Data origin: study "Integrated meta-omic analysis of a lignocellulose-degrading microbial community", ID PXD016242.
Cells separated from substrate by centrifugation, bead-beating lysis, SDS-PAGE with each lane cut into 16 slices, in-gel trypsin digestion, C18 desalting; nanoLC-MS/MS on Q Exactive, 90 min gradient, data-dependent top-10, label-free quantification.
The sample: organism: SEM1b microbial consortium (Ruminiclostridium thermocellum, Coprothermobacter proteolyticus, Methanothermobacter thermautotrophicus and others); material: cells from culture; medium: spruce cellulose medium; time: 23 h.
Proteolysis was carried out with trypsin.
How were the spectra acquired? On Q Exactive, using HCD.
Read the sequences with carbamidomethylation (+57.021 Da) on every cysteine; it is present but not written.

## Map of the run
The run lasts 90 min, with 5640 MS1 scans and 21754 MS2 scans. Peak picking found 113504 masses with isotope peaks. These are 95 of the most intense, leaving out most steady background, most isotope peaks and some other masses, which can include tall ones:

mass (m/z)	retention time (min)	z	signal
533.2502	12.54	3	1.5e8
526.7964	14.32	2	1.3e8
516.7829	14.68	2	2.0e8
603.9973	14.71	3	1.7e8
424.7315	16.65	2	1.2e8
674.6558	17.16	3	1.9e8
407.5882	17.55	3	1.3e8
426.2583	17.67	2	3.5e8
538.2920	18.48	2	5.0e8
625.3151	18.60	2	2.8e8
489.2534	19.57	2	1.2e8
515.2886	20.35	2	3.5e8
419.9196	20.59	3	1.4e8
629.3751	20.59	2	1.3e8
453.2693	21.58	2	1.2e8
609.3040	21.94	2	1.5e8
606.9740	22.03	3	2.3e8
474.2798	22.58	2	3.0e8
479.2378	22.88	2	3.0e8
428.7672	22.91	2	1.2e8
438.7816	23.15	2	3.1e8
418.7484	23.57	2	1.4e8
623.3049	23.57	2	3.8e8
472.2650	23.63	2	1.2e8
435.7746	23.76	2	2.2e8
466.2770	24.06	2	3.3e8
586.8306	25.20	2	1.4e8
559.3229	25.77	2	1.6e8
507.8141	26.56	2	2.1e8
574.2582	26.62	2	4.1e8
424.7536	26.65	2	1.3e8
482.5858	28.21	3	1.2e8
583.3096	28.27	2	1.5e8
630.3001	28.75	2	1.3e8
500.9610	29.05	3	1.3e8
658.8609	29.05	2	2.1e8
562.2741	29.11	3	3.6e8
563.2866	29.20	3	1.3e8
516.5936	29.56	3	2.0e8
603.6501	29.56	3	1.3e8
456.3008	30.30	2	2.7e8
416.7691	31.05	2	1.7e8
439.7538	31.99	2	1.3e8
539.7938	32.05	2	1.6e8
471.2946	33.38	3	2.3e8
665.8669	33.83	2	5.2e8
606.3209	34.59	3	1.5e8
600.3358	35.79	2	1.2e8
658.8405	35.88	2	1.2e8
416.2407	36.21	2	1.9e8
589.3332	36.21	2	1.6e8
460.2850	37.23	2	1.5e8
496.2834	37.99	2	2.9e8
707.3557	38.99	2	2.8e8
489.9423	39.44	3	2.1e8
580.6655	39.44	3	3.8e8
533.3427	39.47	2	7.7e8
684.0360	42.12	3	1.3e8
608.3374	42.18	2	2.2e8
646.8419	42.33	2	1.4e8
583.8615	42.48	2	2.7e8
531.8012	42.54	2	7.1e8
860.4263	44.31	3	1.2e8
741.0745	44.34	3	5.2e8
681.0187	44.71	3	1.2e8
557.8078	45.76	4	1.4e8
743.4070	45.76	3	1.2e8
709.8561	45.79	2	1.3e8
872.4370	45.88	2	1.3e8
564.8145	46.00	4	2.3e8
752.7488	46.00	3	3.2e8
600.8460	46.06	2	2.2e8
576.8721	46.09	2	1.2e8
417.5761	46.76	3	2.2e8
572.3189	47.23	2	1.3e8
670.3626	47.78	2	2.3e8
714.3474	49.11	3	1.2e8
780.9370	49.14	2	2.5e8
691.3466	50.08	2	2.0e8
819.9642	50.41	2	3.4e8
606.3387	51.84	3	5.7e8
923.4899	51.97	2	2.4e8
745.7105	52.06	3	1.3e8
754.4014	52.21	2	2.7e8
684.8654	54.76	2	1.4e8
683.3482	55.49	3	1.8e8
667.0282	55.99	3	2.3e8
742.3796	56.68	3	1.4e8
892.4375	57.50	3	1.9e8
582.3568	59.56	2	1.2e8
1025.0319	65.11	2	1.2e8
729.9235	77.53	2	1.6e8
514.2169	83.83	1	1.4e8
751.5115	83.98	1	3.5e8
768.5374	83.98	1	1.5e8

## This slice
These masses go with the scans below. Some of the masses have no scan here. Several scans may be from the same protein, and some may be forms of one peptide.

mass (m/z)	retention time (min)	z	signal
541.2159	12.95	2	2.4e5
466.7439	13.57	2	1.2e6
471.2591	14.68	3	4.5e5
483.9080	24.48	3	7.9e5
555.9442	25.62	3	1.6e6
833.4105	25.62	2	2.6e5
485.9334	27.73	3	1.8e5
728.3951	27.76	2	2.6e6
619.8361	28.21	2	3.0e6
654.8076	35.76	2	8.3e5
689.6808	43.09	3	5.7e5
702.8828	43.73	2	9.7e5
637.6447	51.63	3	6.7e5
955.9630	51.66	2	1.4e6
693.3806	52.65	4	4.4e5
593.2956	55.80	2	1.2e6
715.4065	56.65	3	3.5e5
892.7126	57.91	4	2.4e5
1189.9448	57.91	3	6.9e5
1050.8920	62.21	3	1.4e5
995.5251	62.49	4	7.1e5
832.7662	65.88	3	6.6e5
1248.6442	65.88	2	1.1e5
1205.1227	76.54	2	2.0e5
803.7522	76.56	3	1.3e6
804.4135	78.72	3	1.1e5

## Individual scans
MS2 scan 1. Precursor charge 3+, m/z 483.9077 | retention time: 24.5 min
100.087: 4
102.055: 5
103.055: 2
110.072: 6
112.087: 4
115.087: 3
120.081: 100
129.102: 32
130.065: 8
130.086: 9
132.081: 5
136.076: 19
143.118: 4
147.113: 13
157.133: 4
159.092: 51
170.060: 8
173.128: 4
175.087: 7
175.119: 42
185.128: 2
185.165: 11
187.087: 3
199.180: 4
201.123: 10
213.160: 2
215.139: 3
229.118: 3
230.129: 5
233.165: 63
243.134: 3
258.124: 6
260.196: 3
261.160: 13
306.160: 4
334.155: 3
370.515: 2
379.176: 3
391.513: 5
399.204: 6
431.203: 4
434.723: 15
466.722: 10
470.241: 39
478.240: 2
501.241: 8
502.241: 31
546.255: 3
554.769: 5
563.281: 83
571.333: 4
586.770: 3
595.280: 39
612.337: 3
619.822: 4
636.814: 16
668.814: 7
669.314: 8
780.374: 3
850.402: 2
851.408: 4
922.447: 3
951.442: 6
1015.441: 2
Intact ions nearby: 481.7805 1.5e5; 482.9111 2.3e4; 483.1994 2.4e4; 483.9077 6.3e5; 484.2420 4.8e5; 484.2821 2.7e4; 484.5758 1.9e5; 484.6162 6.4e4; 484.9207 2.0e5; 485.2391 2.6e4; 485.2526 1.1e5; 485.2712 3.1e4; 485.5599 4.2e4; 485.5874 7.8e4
Best candidate: LFWAAGM[+15.9949]RPNDR 0.99
Annotated peaks: 112.09 = Imm-R-NH3; 120.08 = Imm-F; 159.09 = Imm-W; 175.12 = y1; 230.13 = WA-CO internal; 233.17 = a2; 258.12 = WA internal; 261.16 = b2; 306.16 = FW-CO internal; 334.16 = FW internal; 399.20 = y7-CH4SO(2+); 431.20 = y7(2+); 434.72 = y8-CH4SO(2+); 466.72 = y8(2+); 470.24 = y9-CH4SO(2+); 501.24 = y4; 502.24 = y9(2+); 563.28 = y10-CH4SO(2+); 586.77 = y10-NH3(2+); 595.28 = y10(2+); 636.81 = y11-CH4SO(2+); 668.81 = y11(2+); 669.31 = y11(2+)+i

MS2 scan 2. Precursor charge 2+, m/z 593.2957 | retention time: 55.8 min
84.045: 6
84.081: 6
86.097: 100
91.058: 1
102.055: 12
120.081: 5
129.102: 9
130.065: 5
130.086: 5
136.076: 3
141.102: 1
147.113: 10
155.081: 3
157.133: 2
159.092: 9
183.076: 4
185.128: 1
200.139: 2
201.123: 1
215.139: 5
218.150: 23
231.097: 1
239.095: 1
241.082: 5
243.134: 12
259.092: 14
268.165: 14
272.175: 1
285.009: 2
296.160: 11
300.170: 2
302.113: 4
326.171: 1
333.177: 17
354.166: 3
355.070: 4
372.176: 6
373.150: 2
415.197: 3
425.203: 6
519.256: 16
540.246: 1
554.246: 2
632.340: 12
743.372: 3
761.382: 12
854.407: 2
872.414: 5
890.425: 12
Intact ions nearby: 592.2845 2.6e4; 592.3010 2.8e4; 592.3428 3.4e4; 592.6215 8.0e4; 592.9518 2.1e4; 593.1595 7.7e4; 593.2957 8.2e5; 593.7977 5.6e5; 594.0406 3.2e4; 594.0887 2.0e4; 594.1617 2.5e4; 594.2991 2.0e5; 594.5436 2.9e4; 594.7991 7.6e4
Best candidate: [-17.0265]-QAIEELWDAK 0.99
Annotated peaks: 84.05 = a1; 84.08 = Imm-K-NH3; 86.10 = Imm-L/I; 102.06 = Imm-E; 129.10 = y1-H2O; 130.09 = y1-NH3; 147.11 = y1; 155.08 = a2; 157.13 = AI-CO internal; 159.09 = Imm-W; 183.08 = b2; 185.13 = AI internal; 200.14 = y2-H2O; 201.12 = y2-NH3; 215.14 = IE-CO internal; 218.15 = y2; 231.10 = EE-CO internal; 241.08 = EE-H2O internal; 243.13 = IE internal; 259.09 = EE internal; 268.17 = a3; 272.18 = LW-CO internal; 296.16 = b3; 300.17 = LW internal; 302.11 = WD internal; 333.18 = y3; 354.17 = IEE-H2O internal; 372.18 = IEE internal; 373.15 = WDA internal; 415.20 = LWD internal; 425.20 = b4; 519.26 = y4; 554.25 = b5; 632.34 = y5; 743.37 = y6-H2O; 761.38 = y6; 872.41 = y7-H2O; 890.43 = y7

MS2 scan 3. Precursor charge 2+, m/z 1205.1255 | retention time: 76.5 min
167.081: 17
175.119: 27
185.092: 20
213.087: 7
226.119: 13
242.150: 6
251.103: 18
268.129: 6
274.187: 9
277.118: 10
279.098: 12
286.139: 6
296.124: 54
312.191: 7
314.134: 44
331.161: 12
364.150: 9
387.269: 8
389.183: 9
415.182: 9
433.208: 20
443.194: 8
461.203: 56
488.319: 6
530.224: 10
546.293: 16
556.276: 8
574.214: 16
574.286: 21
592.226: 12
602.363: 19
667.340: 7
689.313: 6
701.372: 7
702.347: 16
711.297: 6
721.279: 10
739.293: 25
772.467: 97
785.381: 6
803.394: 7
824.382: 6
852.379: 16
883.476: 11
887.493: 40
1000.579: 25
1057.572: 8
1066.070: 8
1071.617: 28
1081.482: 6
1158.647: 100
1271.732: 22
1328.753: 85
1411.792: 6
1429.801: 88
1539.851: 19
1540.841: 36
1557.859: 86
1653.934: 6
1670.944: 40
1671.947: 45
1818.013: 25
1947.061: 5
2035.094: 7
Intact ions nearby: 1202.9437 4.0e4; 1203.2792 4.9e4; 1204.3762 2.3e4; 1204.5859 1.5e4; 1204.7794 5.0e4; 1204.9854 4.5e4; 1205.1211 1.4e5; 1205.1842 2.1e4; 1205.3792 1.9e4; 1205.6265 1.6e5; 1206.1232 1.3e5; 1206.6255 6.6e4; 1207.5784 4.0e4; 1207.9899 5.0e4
Best candidate: DYPSEFIQTGISAIDGLNTLVR 0.99
Annotated peaks: 167.08 = PS-H2O internal; 175.12 = y1; 185.09 = PS internal; 242.15 = IQ internal; 251.10 = a2; 274.19 = y2; 277.12 = EF internal; 279.10 = b2; 286.14 = IDG internal; 296.12 = PSE-H2O internal; 314.13 = PSE internal; 364.15 = SEF internal; 387.27 = y3; 461.20 = PSEF internal; 488.32 = y4; 574.21 = b5-H2O; 574.29 = PSEFI internal; 592.23 = b5; 602.36 = y5; 702.35 = PSEFIQ internal; 711.30 = a6; 721.28 = b6-H2O; 739.29 = b6; 772.47 = y7; 824.38 = a7; 852.38 = b7; 887.49 = y8; 1000.58 = y9; 1066.07 = y20(2+); 1071.62 = y10; 1081.48 = b9; 1158.65 = y11; 1271.73 = y12; 1328.75 = y13; 1411.79 = y14-H2O; 1429.80 = y14; 1539.85 = y15-H2O; 1540.84 = y15-NH3; 1557.86 = y15; 1670.94 = y16; 1671.95 = y16+i; 1818.01 = y17; 1947.06 = y18

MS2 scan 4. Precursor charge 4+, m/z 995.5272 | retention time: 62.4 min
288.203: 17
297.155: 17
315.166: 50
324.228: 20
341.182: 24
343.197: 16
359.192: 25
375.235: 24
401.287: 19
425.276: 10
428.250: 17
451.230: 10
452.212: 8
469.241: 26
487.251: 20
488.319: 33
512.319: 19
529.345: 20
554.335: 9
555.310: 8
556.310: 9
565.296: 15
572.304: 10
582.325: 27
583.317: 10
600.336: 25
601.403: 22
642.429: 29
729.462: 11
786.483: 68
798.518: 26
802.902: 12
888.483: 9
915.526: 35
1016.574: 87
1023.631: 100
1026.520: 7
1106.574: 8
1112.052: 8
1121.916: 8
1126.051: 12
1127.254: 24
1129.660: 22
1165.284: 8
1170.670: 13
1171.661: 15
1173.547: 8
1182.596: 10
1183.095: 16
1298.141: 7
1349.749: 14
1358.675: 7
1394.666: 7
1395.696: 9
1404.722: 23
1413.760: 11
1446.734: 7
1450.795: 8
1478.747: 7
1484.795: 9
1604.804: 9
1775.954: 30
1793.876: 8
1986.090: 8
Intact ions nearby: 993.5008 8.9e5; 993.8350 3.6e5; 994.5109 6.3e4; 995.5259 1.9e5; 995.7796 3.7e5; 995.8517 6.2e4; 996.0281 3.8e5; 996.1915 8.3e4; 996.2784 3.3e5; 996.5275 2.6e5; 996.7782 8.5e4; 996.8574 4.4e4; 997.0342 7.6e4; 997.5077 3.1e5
Best candidate: unassigned

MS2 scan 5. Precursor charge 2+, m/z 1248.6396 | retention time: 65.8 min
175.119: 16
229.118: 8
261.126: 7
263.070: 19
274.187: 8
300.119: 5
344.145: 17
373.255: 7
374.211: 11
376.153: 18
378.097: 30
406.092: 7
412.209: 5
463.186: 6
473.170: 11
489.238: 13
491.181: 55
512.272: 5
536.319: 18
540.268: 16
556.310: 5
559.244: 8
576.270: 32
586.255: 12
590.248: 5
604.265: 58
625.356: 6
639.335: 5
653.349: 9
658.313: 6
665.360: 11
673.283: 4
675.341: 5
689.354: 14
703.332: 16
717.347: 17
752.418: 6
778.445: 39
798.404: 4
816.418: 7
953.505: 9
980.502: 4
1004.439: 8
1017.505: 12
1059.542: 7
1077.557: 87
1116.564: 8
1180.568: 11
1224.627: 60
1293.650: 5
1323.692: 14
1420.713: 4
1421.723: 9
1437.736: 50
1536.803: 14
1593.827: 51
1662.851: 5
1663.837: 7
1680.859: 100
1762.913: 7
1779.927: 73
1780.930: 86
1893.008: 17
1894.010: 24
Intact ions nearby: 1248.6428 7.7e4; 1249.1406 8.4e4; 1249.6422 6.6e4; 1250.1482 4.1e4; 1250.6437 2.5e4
Best candidate: LDDM[+15.9949]LIVSGVNVFPSDIEYVVR 0.99
Annotated peaks: 175.12 = y1; 229.12 = b2; 261.13 = M[+15.9949]L internal; 263.07 = DM[+15.9949] internal; 274.19 = y2; 300.12 = PSD internal; 344.15 = b3; 373.26 = y3; 374.21 = M[+15.9949]LI internal; 376.15 = DM[+15.9949]L internal; 378.10 = DDM[+15.9949] internal; 463.19 = a4; 473.17 = b4-H2O; 489.24 = DM[+15.9949]LI internal; 491.18 = b4; 536.32 = y4; 540.27 = b5-CH4SO; 576.27 = a5; 586.26 = b5-H2O; 604.27 = b5; 653.35 = y11-H2O(2+); 665.36 = y5; 689.35 = a6; 717.35 = b6; 752.42 = b7-CH4SO; 778.45 = y6; 798.40 = b7-H2O; 816.42 = b7; 980.50 = y8; 1059.54 = b10; 1077.56 = y9; 1224.63 = y10; 1323.69 = y11; 1420.71 = y12-NH3; 1437.74 = y12; 1536.80 = y13; 1593.83 = y14; 1662.85 = y15-H2O; 1663.84 = y15-NH3; 1680.86 = y15; 1762.91 = y16-NH3; 1779.93 = y16; 1780.93 = y16+i; 1893.01 = y17; 1894.01 = y17+i

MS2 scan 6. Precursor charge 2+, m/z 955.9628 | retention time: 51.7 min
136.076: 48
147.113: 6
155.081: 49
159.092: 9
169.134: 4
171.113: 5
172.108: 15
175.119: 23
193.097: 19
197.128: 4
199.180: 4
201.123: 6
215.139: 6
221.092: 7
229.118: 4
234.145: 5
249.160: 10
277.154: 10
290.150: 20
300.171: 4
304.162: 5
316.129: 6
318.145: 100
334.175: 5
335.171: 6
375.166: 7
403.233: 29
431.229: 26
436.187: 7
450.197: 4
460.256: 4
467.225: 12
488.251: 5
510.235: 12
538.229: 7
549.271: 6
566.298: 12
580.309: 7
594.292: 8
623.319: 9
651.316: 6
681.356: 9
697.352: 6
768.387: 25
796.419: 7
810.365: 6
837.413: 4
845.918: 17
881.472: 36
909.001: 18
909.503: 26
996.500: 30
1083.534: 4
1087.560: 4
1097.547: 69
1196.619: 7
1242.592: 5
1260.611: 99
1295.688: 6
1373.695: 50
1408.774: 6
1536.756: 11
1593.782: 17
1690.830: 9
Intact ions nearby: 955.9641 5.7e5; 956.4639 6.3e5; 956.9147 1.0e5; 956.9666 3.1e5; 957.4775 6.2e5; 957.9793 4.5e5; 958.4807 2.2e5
Best candidate: GYPGYLYTDLSTIYER 0.99
Annotated peaks: 136.08 = Imm-Y; 155.08 = PG internal; 175.12 = y1; 193.10 = a2; 197.13 = TI-H2O internal; 201.12 = LS internal; 215.14 = TI internal; 221.09 = b2; 229.12 = DL internal; 249.16 = YL-CO internal; 277.15 = YL internal; 290.15 = a3; 304.16 = y2; 318.15 = b3; 334.18 = GYL internal; 375.17 = b4; 431.23 = PGYL internal; 450.20 = y3-NH3; 467.23 = y3; 510.24 = a5; 538.23 = b5; 580.31 = y4; 594.29 = PGYLY internal; 623.32 = a6; 651.32 = b6; 681.36 = y5; 768.39 = y6; 837.41 = y14-NH3(2+); 845.92 = y14(2+); 881.47 = y7; 996.50 = y8; 1097.55 = y9; 1242.59 = y10-H2O; 1260.61 = y10; 1373.70 = y11; 1536.76 = y12; 1593.78 = y13; 1690.83 = y14

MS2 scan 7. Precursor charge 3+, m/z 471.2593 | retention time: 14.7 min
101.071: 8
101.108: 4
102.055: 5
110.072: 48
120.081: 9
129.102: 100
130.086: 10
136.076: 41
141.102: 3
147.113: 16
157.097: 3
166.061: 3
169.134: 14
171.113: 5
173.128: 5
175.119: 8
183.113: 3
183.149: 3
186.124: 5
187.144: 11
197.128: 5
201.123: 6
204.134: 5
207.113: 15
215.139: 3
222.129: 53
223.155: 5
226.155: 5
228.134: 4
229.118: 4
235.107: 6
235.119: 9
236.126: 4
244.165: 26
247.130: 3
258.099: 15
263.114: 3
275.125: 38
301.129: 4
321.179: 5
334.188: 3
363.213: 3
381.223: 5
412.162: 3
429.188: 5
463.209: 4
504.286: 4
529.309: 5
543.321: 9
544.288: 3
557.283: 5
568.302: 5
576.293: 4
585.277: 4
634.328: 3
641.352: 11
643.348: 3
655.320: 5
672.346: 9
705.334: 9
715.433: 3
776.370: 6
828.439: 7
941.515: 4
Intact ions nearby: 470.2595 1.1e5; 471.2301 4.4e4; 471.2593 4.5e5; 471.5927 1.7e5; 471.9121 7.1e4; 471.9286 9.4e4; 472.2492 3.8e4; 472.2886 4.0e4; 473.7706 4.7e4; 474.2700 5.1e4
Best candidate: HHPVLGVQYHPK 0.99
Annotated peaks: 101.07 = Imm-Q; 101.11 = Imm-K; 110.07 = Imm-H; 129.10 = y1-H2O; 130.09 = y1-NH3; 136.08 = Imm-Y; 147.11 = y1; 226.16 = y2-H2O; 236.13 = b4(2+); 244.17 = y2; 247.13 = a2; 275.13 = b2; 321.18 = b6(2+); 334.19 = HPV internal; 363.21 = y3-H2O; 381.22 = y3; 429.19 = QYH internal; 544.29 = y4; 576.29 = b10-NH3(2+); 641.35 = b6; 655.32 = y5-NH3; 672.35 = y5; 828.44 = y7; 941.52 = y8

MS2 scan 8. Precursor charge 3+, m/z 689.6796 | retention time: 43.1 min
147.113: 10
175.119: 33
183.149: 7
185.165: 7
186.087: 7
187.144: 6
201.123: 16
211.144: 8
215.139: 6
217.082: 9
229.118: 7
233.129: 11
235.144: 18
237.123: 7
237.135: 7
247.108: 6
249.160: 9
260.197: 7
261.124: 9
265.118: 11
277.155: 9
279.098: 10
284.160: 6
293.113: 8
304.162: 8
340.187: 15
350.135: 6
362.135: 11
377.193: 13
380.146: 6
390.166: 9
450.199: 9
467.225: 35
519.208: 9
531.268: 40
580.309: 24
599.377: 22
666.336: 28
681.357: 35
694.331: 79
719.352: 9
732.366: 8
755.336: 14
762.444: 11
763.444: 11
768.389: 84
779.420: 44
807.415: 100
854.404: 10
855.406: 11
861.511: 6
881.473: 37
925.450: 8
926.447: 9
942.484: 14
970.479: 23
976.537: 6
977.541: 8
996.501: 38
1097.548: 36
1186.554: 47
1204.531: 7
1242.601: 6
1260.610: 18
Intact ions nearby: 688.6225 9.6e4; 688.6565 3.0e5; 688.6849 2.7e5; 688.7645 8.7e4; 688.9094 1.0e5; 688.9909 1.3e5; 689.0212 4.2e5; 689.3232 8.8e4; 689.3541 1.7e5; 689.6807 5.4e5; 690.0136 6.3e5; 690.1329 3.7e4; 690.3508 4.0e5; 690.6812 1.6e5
Against scan 6, this peptide measures about 156.11 Da heavier. The peaks in common include scan 6's y3, y4, y5, y6, y7, y8, y9 and y10. Moved by the same mass: that scan's b2 to 377.19 (b3 here), b4 to 531.27 (b5 here), b5 to 694.33 (b6 here), b6 to 807.42 (b7 here).
Best candidate: RGYPGYLYTDLSTIYER 0.99
Annotated peaks: 175.12 = y1; 187.14 = TI-CO internal; 201.12 = LS internal; 215.14 = TI internal; 217.08 = TD internal; 229.12 = DL internal; 233.13 = YP-CO internal; 237.12 = YT-CO internal; 247.11 = YT-H2O internal; 249.16 = YL-CO internal; 261.12 = YP internal; 265.12 = YT internal; 277.16 = YL internal; 293.11 = YE internal; 304.16 = y2; 362.14 = YTD-H2O internal; 377.19 = b3; 380.15 = YTD internal; 450.20 = y3-NH3; 467.23 = y3; 531.27 = b5; 580.31 = y4; 666.34 = a6; 681.36 = y5; 694.33 = b6; 768.39 = y6; 779.42 = a7; 807.42 = b7; 881.47 = y7; 942.48 = a8; 970.48 = b8; 996.50 = y8; 1097.55 = y9; 1186.55 = b10; 1242.60 = y10-H2O; 1260.61 = y10

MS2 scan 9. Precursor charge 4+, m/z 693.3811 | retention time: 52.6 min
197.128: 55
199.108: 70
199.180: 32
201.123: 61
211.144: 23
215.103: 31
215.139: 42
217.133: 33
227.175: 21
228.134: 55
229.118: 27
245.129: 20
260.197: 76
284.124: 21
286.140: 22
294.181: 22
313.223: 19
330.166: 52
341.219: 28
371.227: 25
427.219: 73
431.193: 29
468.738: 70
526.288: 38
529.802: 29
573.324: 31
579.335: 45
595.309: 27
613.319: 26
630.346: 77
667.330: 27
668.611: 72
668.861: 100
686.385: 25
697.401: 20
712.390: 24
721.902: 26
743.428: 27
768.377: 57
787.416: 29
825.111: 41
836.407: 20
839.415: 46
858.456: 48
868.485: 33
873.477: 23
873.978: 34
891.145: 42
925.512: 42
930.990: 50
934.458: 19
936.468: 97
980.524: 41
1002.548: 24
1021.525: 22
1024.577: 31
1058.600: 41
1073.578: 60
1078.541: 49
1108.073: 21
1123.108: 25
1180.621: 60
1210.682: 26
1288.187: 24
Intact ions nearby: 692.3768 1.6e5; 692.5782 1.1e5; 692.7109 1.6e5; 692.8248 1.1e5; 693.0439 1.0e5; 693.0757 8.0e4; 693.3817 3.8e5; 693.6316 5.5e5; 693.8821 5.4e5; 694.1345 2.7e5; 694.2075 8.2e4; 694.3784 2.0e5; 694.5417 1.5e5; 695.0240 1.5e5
Best candidate: unassigned

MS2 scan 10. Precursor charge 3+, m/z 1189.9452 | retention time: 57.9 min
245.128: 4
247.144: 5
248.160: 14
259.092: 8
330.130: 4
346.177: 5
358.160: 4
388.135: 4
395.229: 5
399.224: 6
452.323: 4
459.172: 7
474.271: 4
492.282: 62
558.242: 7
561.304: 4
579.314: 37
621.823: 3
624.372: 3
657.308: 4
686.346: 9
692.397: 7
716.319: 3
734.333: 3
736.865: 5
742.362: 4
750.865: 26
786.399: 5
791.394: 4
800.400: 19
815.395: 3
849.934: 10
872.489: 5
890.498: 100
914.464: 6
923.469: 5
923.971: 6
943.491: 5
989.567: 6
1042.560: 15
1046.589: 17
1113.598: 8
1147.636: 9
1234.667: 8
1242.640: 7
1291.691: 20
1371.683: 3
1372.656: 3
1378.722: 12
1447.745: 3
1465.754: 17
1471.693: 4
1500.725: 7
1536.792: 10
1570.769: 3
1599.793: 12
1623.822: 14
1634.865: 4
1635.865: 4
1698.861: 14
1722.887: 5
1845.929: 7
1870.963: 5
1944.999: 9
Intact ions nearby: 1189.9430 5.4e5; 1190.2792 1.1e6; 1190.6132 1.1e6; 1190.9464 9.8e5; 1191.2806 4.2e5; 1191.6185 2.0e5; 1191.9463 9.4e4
Best candidate: KPLLGDM[+15.9949]TAVAEEEVVFVSASSGSTGVPTLSPFTK 0.99
Annotated peaks: 245.13 = PF internal; 247.14 = VF internal; 248.16 = y2; 259.09 = EE internal; 330.13 = AEE internal; 346.18 = PFT internal; 358.16 = EEV internal; 388.14 = EEE internal; 395.23 = y3; 399.22 = LLGD internal; 452.32 = b4; 459.17 = AEEE internal; 474.27 = y4-H2O; 492.28 = y4; 561.30 = y5-H2O; 579.31 = y5; 621.82 = b12(2+); 624.37 = b6; 686.35 = b13(2+); 692.40 = y6; 750.87 = b14(2+); 791.39 = b15-H2O(2+); 800.40 = b15(2+); 849.93 = b16(2+); 872.49 = y8-H2O; 890.50 = y8; 914.46 = b17-H2O(2+); 923.47 = b17(2+); 923.97 = b17(2+)+i; 943.49 = b9; 989.57 = y9; 1042.56 = b10; 1046.59 = y10; 1113.60 = b11; 1147.64 = y11; 1234.67 = y12; 1242.64 = b12; 1291.69 = y13; 1371.68 = b13; 1378.72 = y14; 1447.75 = y15-H2O; 1465.75 = y15; 1500.73 = b14; 1536.79 = y16; 1599.79 = b15; 1623.82 = y17; 1634.87 = b16-CH4SO; 1635.87 = b16-CH4SO+i; 1698.86 = b16; 1722.89 = y18; 1845.93 = b17; 1945.00 = b18

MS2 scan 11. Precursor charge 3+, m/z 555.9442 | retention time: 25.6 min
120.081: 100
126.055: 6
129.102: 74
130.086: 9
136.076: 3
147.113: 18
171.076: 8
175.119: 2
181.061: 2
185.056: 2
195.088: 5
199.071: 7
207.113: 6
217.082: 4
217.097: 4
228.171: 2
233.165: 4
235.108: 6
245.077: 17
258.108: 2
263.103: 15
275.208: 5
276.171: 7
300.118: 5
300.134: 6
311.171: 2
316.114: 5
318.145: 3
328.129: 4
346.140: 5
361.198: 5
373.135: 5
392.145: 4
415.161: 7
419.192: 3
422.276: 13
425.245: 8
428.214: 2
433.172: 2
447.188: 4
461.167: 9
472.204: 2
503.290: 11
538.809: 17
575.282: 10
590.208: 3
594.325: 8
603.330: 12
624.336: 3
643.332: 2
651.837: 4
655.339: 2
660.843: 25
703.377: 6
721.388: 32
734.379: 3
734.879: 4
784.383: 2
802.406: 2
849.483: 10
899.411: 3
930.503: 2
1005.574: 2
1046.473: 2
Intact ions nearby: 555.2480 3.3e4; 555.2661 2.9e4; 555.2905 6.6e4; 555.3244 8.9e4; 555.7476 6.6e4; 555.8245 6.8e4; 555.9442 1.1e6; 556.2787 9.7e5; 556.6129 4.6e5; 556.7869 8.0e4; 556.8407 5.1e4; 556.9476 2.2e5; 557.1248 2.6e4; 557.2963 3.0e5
Best candidate: [-17.0265]-QSFDEAGVKPSDFKK 0.99
Annotated peaks: 120.08 = Imm-F; 129.10 = y1-H2O; 130.09 = y1-NH3; 147.11 = y1; 171.08 = a2; 181.06 = b2-H2O; 199.07 = b2; 207.11 = SF-CO internal; 217.08 = DE-CO internal; 217.10 = SF-H2O internal; 228.17 = VK internal; 235.11 = SF internal; 245.08 = DE internal; 258.11 = EAG internal; 263.10 = FD internal; 275.21 = y2; 276.17 = FK internal; 300.12 = PSD internal; 316.11 = DEA internal; 318.15 = a3; 328.13 = b3-H2O; 346.14 = b3; 361.20 = y6(2+); 373.14 = DEAG internal; 392.15 = FDE internal; 422.28 = y3; 425.25 = y7(2+); 428.21 = KPSD internal; 433.17 = a4; 447.19 = PSDF internal; 461.17 = b4; 503.29 = y9(2+); 538.81 = y10(2+); 575.28 = PSDFK internal; 590.21 = b5; 594.33 = y11-H2O(2+); 603.33 = y11(2+); 624.34 = y5; 651.84 = y12-H2O(2+); 660.84 = y12(2+); 703.38 = y6-H2O; 721.39 = y6; 734.38 = y13(2+); 734.88 = y13(2+)+i; 849.48 = y7; 1005.57 = y9

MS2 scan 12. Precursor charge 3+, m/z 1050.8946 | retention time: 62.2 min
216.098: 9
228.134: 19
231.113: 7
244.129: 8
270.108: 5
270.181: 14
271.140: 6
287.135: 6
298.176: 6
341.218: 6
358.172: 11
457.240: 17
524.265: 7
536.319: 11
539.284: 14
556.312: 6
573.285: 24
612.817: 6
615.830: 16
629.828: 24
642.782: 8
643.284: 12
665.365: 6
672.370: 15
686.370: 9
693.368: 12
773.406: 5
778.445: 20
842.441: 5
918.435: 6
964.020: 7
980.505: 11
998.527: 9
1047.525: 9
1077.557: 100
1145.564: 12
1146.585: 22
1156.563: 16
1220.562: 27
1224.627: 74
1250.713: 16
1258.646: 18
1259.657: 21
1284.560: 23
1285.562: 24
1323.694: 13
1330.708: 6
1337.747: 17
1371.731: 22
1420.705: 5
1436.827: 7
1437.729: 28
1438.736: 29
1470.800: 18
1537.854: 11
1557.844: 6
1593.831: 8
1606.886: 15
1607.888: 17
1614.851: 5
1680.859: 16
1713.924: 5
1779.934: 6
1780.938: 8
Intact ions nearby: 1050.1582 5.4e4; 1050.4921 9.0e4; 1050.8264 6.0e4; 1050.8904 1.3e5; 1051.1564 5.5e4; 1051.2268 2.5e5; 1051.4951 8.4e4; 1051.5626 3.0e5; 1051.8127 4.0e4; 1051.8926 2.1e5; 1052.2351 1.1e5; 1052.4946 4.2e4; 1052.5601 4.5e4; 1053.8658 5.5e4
Relative to scan 5, this peptide measures about 654.40 Da heavier. Recurring here: scan 5's y8, y9, y10, y11, y12, y14, y15 and y16. Shifted by that mass: that scan's b3 to 998.53 (b9 here), b4 to 1145.56 (b10 here), b5 to 1258.65 (b11 here), b6 to 1371.73 (b12 here), b7 to 1470.80 (b13 here).
Best candidate: INITGRLDDM[+15.9949]LIVSGVNVFPSDIEYVVR 0.99
Annotated peaks: 228.13 = b2; 244.13 = VSG internal; 271.14 = GVN internal; 341.22 = b3; 358.17 = SGVN internal; 536.32 = y4; 539.28 = y9(2+); 573.29 = b10(2+); 612.82 = y10(2+); 629.83 = b11(2+); 665.37 = y5; 686.37 = b12(2+); 778.45 = y6; 964.02 = b18(2+); 980.51 = y8; 998.53 = b9; 1077.56 = y9; 1145.56 = b10; 1224.63 = y10; 1258.65 = b11; 1259.66 = b11+i; 1323.69 = y11; 1371.73 = b12; 1420.71 = y12-NH3; 1437.73 = y12; 1438.74 = y12+i; 1470.80 = b13; 1557.84 = b14; 1593.83 = y14; 1614.85 = b15; 1680.86 = y15; 1713.92 = b16; 1779.93 = y16; 1780.94 = y16+i

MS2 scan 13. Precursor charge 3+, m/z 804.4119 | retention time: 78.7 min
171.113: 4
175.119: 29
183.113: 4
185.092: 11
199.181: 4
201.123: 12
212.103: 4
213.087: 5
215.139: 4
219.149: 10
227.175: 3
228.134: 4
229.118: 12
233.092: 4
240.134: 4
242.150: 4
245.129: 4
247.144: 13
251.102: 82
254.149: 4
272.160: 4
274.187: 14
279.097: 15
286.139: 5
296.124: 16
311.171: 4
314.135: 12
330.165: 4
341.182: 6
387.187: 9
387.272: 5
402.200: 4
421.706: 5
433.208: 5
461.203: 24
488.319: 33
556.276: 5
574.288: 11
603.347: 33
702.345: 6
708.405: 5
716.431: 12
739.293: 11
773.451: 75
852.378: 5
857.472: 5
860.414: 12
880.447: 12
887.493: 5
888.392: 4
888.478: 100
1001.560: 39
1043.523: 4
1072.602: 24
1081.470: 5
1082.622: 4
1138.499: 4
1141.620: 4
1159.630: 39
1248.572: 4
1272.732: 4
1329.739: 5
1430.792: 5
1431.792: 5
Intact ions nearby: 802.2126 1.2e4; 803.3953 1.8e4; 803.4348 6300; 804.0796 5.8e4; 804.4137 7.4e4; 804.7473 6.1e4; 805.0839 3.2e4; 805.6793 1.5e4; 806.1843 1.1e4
Best candidate: DYPSEFIQTGISAIDGLN[+0.9840]TLVR with an M+1 precursor 0.90
Annotated peaks: 171.11 = GI internal; 175.12 = y1; 183.11 = IS-H2O internal; 185.09 = PS internal; 201.12 = IS internal; 215.14 = TL internal; 229.12 = ID internal; 242.15 = IQ internal; 251.10 = a2; 254.15 = TGI-H2O internal; 272.16 = TGI internal; 274.19 = y2; 279.10 = b2; 286.14 = IDG internal; 296.12 = PSE-H2O internal; 314.14 = PSE internal; 330.17 = LN[+0.9840]T internal; 387.19 = SAID internal; 387.27 = y3; 461.20 = PSEF internal; 488.32 = y4; 574.29 = PSEFI internal; 603.35 = y5; 702.35 = PSEFIQ internal; 716.43 = y6; 739.29 = b6; 773.45 = y7; 852.38 = b7; 888.48 = y8; 1001.56 = y9; 1072.60 = y10; 1138.50 = b10; 1141.62 = y11-H2O; 1159.63 = y11; 1329.74 = y13; 1430.79 = y14; 1431.79 = y14+i

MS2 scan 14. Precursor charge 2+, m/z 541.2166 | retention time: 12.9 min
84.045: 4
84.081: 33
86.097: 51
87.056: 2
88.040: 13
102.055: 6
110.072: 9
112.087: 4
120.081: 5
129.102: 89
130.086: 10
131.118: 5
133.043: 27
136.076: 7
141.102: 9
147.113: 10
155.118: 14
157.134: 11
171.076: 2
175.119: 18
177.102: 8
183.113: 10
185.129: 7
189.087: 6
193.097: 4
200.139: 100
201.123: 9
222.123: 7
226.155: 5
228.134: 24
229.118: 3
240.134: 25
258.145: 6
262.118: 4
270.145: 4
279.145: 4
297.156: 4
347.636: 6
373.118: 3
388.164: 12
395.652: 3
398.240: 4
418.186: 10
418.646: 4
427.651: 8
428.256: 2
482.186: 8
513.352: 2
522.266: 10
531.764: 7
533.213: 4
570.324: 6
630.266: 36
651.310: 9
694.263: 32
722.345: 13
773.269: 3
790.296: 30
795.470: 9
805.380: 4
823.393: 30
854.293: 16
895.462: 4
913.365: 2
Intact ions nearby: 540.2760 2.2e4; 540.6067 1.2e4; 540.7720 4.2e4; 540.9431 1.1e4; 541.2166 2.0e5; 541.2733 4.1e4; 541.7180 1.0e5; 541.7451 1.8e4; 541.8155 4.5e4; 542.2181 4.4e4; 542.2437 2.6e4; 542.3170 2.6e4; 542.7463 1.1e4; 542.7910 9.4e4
Best candidate: NICPDCM[+15.9949]R 0.98
Annotated peaks: 86.10 = Imm-L/I; 87.06 = a1; 88.04 = Imm-D; 112.09 = Imm-R-NH3; 133.04 = Imm-C(cam); 175.12 = y1; 200.14 = a2; 228.13 = b2; 347.64 = y5(2+); 373.12 = CPD internal; 388.16 = b3; 395.65 = y6-CH4SO(2+); 418.19 = y3-CH4SO; 418.65 = y6-H2O(2+); 427.65 = y6(2+); 482.19 = y3; 533.21 = y4-CH4SO; 630.27 = y5-CH4SO; 694.26 = y5; 790.30 = y6-CH4SO; 854.29 = y6

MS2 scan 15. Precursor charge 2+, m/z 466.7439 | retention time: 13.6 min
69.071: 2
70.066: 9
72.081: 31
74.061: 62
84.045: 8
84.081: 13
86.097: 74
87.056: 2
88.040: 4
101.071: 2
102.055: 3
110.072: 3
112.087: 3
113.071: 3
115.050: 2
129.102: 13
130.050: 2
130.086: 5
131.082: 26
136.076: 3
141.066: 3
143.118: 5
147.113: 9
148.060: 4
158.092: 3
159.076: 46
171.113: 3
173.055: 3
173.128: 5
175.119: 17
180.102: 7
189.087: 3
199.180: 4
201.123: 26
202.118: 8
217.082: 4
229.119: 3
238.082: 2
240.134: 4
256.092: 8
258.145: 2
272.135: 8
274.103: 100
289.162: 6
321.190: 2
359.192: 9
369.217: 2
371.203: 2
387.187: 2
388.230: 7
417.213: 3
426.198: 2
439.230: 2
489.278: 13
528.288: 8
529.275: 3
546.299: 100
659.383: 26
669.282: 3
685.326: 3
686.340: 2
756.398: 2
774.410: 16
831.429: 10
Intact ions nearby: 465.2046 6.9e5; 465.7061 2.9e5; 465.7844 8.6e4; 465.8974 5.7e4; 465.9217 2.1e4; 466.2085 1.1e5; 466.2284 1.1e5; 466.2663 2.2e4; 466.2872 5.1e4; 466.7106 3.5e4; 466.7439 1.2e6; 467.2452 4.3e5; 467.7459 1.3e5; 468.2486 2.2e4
Best candidate: TGDIGTVNR 0.99
Annotated peaks: 72.08 = Imm-V; 74.06 = a1; 86.10 = Imm-L/I; 87.06 = Imm-N; 88.04 = Imm-D; 112.09 = Imm-R-NH3; 131.08 = a2; 141.07 = b2-H2O; 143.12 = IG-CO internal; 158.09 = y1-NH3; 159.08 = b2; 171.11 = IG internal; 173.06 = GD internal; 173.13 = TV-CO internal; 175.12 = y1; 201.12 = TV internal; 229.12 = DI internal; 240.13 = GTV-H2O internal; 256.09 = b3-H2O; 258.15 = GTV internal; 272.14 = y2-NH3; 274.10 = b3; 289.16 = y2; 321.19 = y6-H2O(2+); 359.19 = a4; 371.20 = y3-NH3; 387.19 = b4; 388.23 = y3; 426.20 = b5-H2O; 489.28 = y4; 528.29 = y5-H2O; 529.28 = y5-NH3; 546.30 = y5; 659.38 = y6; 756.40 = y7-H2O; 774.41 = y7; 831.43 = y8

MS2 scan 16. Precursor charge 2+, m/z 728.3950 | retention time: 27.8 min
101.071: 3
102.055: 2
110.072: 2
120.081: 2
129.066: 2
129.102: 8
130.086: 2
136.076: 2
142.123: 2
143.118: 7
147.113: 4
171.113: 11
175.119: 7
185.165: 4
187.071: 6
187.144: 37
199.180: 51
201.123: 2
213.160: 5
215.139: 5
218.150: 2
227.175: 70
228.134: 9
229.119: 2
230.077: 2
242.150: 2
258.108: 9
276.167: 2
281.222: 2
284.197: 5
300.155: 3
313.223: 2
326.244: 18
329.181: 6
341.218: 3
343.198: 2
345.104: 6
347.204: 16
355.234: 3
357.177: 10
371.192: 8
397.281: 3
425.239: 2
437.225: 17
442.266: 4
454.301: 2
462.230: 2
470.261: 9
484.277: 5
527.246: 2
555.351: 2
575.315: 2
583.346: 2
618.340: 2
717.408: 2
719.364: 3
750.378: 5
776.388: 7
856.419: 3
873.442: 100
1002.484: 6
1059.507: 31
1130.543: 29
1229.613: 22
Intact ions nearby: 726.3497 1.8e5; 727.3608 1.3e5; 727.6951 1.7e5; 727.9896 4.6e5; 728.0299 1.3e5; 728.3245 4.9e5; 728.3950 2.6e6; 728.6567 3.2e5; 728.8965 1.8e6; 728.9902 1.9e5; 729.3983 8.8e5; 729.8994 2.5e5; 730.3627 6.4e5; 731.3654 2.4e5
Best candidate: IIVAGEPGGSIDATR 0.99
Annotated peaks: 101.07 = AG-CO internal; 102.06 = Imm-E; 129.07 = AG internal; 143.12 = VA-CO internal; 171.11 = VA internal; 175.12 = y1; 185.17 = IV-CO internal; 187.07 = GE internal; 199.18 = a2; 201.12 = SI internal; 213.16 = IV internal; 227.18 = b2; 228.13 = VAG internal; 229.12 = ID internal; 258.11 = AGE internal; 276.17 = y2; 284.20 = IVA internal; 300.16 = IDA internal; 326.24 = b3; 341.22 = IVAG internal; 347.20 = y3; 357.18 = VAGE internal; 397.28 = b4; 437.23 = y9(2+); 454.30 = b5; 462.23 = y4; 527.25 = PGGSID internal; 555.35 = a6; 575.32 = y5; 583.35 = b6; 719.36 = y7; 776.39 = y8; 856.42 = y9-NH3; 873.44 = y9; 1002.48 = y10; 1059.51 = y11; 1130.54 = y12; 1229.61 = y13

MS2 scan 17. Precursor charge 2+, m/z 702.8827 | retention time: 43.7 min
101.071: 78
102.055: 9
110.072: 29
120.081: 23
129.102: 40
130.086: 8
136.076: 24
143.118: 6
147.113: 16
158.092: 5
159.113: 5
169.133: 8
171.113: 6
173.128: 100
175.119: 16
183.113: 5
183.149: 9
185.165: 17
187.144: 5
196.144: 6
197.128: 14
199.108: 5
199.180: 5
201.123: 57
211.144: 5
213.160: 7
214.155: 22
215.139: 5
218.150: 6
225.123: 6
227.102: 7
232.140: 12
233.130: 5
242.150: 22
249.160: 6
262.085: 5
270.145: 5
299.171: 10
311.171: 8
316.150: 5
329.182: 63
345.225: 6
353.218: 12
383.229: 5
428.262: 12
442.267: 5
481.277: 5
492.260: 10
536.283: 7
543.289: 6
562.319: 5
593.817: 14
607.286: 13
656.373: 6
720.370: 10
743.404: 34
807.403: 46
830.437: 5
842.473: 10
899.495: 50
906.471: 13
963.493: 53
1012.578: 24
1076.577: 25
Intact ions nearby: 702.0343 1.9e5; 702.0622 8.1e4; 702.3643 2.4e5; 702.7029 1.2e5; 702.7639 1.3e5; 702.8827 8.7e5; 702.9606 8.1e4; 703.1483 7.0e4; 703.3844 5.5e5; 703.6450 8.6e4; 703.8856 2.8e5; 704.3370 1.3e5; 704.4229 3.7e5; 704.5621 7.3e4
Best candidate: SIQLGVSIDM[+15.9949]LGR 0.99
Annotated peaks: 101.07 = Imm-Q; 143.12 = LG-CO internal; 158.09 = y1-NH3; 171.11 = LG internal; 173.13 = a2; 175.12 = y1; 183.11 = b2-H2O; 201.12 = b2; 214.16 = IQ-CO internal; 232.14 = y2; 242.15 = IQ internal; 299.17 = QLG internal; 311.17 = b3-H2O; 316.15 = SID internal; 329.18 = b3; 345.23 = y3; 428.26 = y4-CH4SO; 442.27 = b4; 481.28 = b5-H2O; 492.26 = y4; 543.29 = y5-CH4SO; 593.82 = y11-H2O(2+); 607.29 = y5; 656.37 = y6-CH4SO; 720.37 = y6; 743.40 = y7-CH4SO; 807.40 = y7; 842.47 = y8-CH4SO; 899.50 = y9-CH4SO; 906.47 = y8; 963.49 = y9; 1012.58 = y10-CH4SO; 1076.58 = y10

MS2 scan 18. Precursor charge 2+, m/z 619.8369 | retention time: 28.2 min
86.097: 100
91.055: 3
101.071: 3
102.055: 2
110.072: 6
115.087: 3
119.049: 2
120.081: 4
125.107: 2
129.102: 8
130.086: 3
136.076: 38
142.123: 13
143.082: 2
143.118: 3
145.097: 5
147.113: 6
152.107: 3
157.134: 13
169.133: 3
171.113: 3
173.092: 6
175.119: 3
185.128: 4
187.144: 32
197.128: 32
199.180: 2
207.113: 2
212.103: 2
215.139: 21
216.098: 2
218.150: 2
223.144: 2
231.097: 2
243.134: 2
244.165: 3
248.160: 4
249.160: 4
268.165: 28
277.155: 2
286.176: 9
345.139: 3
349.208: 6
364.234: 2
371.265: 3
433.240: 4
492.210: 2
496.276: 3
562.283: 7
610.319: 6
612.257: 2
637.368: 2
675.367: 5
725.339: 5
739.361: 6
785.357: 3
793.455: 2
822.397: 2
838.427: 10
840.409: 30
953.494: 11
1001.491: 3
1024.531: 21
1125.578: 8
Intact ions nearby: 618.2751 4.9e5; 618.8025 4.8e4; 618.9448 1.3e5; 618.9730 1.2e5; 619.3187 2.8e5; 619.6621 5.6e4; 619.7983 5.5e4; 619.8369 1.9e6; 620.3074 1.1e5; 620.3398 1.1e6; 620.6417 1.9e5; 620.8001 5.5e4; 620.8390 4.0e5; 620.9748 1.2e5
Best candidate: ITAITENFTTK 0.99
Annotated peaks: 86.10 = Imm-L/I; 102.06 = Imm-E; 120.08 = Imm-F; 129.10 = y1-H2O; 130.09 = y1-NH3; 145.10 = TA-CO internal; 147.11 = y1; 157.13 = AI-CO internal; 173.09 = TA internal; 185.13 = AI internal; 187.14 = a2; 197.13 = b2-H2O; 215.14 = b2; 231.10 = TE internal; 248.16 = y2; 268.17 = b3-H2O; 286.18 = b3; 345.14 = TEN internal; 349.21 = y3; 492.21 = TENF internal; 496.28 = y4; 610.32 = y5; 739.36 = y6; 822.40 = y7-H2O; 840.41 = y7; 953.49 = y8; 1024.53 = y9; 1125.58 = y10

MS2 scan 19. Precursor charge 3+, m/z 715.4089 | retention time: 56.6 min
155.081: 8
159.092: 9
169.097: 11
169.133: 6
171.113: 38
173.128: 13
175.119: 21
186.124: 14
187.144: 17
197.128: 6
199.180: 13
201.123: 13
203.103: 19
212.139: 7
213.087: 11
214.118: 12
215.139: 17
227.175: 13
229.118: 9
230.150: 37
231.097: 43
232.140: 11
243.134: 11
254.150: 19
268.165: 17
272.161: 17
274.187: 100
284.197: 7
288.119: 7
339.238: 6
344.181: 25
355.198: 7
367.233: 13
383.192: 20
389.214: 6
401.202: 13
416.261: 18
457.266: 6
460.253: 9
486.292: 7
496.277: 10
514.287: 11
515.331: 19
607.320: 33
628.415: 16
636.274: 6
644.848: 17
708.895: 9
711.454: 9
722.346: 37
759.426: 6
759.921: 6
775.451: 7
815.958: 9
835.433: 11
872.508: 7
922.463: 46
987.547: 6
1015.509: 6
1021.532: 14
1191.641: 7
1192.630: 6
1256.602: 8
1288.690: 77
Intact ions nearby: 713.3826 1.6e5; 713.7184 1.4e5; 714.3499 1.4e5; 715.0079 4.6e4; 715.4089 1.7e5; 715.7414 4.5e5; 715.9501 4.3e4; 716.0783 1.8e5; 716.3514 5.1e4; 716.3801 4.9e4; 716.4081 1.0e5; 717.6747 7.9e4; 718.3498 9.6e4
Best candidate: GITELITKPGLVSLDFADVR 0.99
Annotated peaks: 155.08 = PG internal; 171.11 = b2; 173.13 = SL-CO internal; 175.12 = y1; 187.14 = IT-CO internal; 197.13 = IT-H2O internal; 199.18 = LI-CO internal; 201.12 = SL internal; 203.10 = TE-CO internal; 212.14 = TK-H2O internal; 213.09 = TE-H2O internal; 215.14 = IT internal; 227.18 = LI internal; 229.12 = LD internal; 230.15 = TK internal; 231.10 = TE internal; 243.13 = EL internal; 254.15 = b3-H2O; 268.17 = PGL internal; 272.16 = b3; 274.19 = y2; 344.18 = ITE internal; 367.23 = PGLV internal; 383.19 = b4-H2O; 389.21 = y3; 401.20 = b4; 457.27 = ITEL internal; 460.25 = y4; 486.29 = a5; 496.28 = b5-H2O; 514.29 = b5; 607.32 = y5; 644.85 = y12(2+); 708.90 = y13(2+); 722.35 = y6; 759.43 = y14(2+); 815.96 = y15(2+); 835.43 = y7; 872.51 = y16(2+); 922.46 = y8; 987.55 = y18(2+); 1021.53 = y9; 1191.64 = y11; 1288.69 = y12

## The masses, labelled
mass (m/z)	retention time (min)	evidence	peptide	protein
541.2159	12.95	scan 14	NICPDCM[+15.9949]R	Transcriptional regulator, AbrB family (A3DH78)
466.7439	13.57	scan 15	TGDIGTVNR	Phenylacetate--CoA ligase (A3DJ62)
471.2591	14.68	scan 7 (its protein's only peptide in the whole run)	HHPVLGVQYHPK	carA (rests on one peptide)
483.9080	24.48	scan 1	LFWAAGM[+15.9949]RPNDR	Phenylacetate--CoA ligase (A3DJ62)
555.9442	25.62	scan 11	[-17.0265]-QSFDEAGVKPSDFKK	Phenylacetate--CoA ligase (A3DJ62)
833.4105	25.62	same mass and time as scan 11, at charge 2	[-17.0265]-QSFDEAGVKPSDFKK	Phenylacetate--CoA ligase (A3DJ62)
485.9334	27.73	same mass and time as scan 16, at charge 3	IIVAGEPGGSIDATR	Phenylacetate--CoA ligase (A3DJ62)
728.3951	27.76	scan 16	IIVAGEPGGSIDATR	Phenylacetate--CoA ligase (A3DJ62)
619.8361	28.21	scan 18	ITAITENFTTK	Phenylacetate--CoA ligase (A3DJ62)
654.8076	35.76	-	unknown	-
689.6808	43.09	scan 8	RGYPGYLYTDLSTIYER	atpB
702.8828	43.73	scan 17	SIQLGVSIDM[+15.9949]LGR	atpB
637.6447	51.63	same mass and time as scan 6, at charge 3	GYPGYLYTDLSTIYER	atpB
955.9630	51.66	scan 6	GYPGYLYTDLSTIYER	atpB
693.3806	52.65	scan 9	unknown	-
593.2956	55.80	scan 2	[-17.0265]-QAIEELWDAK	Phenylacetate--CoA ligase (A3DJ62)
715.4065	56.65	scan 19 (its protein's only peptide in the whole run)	GITELITKPGLVSLDFADVR	ftsZ (rests on one peptide)
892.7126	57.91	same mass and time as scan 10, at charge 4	KPLLGDM[+15.9949]TAVAEEEVVFVSASSGSTGVPTLSPFTK	Phenylacetate--CoA ligase (A3DJ62)
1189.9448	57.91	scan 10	KPLLGDM[+15.9949]TAVAEEEVVFVSASSGSTGVPTLSPFTK	Phenylacetate--CoA ligase (A3DJ62)
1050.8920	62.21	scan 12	INITGRLDDM[+15.9949]LIVSGVNVFPSDIEYVVR	Phenylacetate--CoA ligase (A3DJ62)
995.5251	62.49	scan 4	unknown	-
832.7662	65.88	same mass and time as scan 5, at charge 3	LDDM[+15.9949]LIVSGVNVFPSDIEYVVR	Phenylacetate--CoA ligase (A3DJ62)
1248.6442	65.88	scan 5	LDDM[+15.9949]LIVSGVNVFPSDIEYVVR	Phenylacetate--CoA ligase (A3DJ62)
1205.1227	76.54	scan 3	DYPSEFIQTGISAIDGLNTLVR	atpB
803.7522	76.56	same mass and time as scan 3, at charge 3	DYPSEFIQTGISAIDGLNTLVR	atpB
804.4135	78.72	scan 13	DYPSEFIQTGISAIDGLN[+0.9840]TLVR with an M+1 precursor	atpB

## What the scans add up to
- Scans 1, 2, 5, 10, 11, 12, 15, 16 and 18: 9 peptides of Phenylacetate--CoA ligase (Cthe_2792, A3DJ62, Acetivibrio thermocellus). These scans cover residues 43-57, 79-113, 126-137, 216-240, 309-317, 329-356 and 367-377 of its 440 residues.
- Scans 3, 6, 8, 13 and 17: 4 peptides of V-type ATP synthase beta chain (atpB, F4LR49, Tepidanaerobacter acetatoxydans). These scans cover residues 76-88, 122-143 and 271-287 of its 460 residues.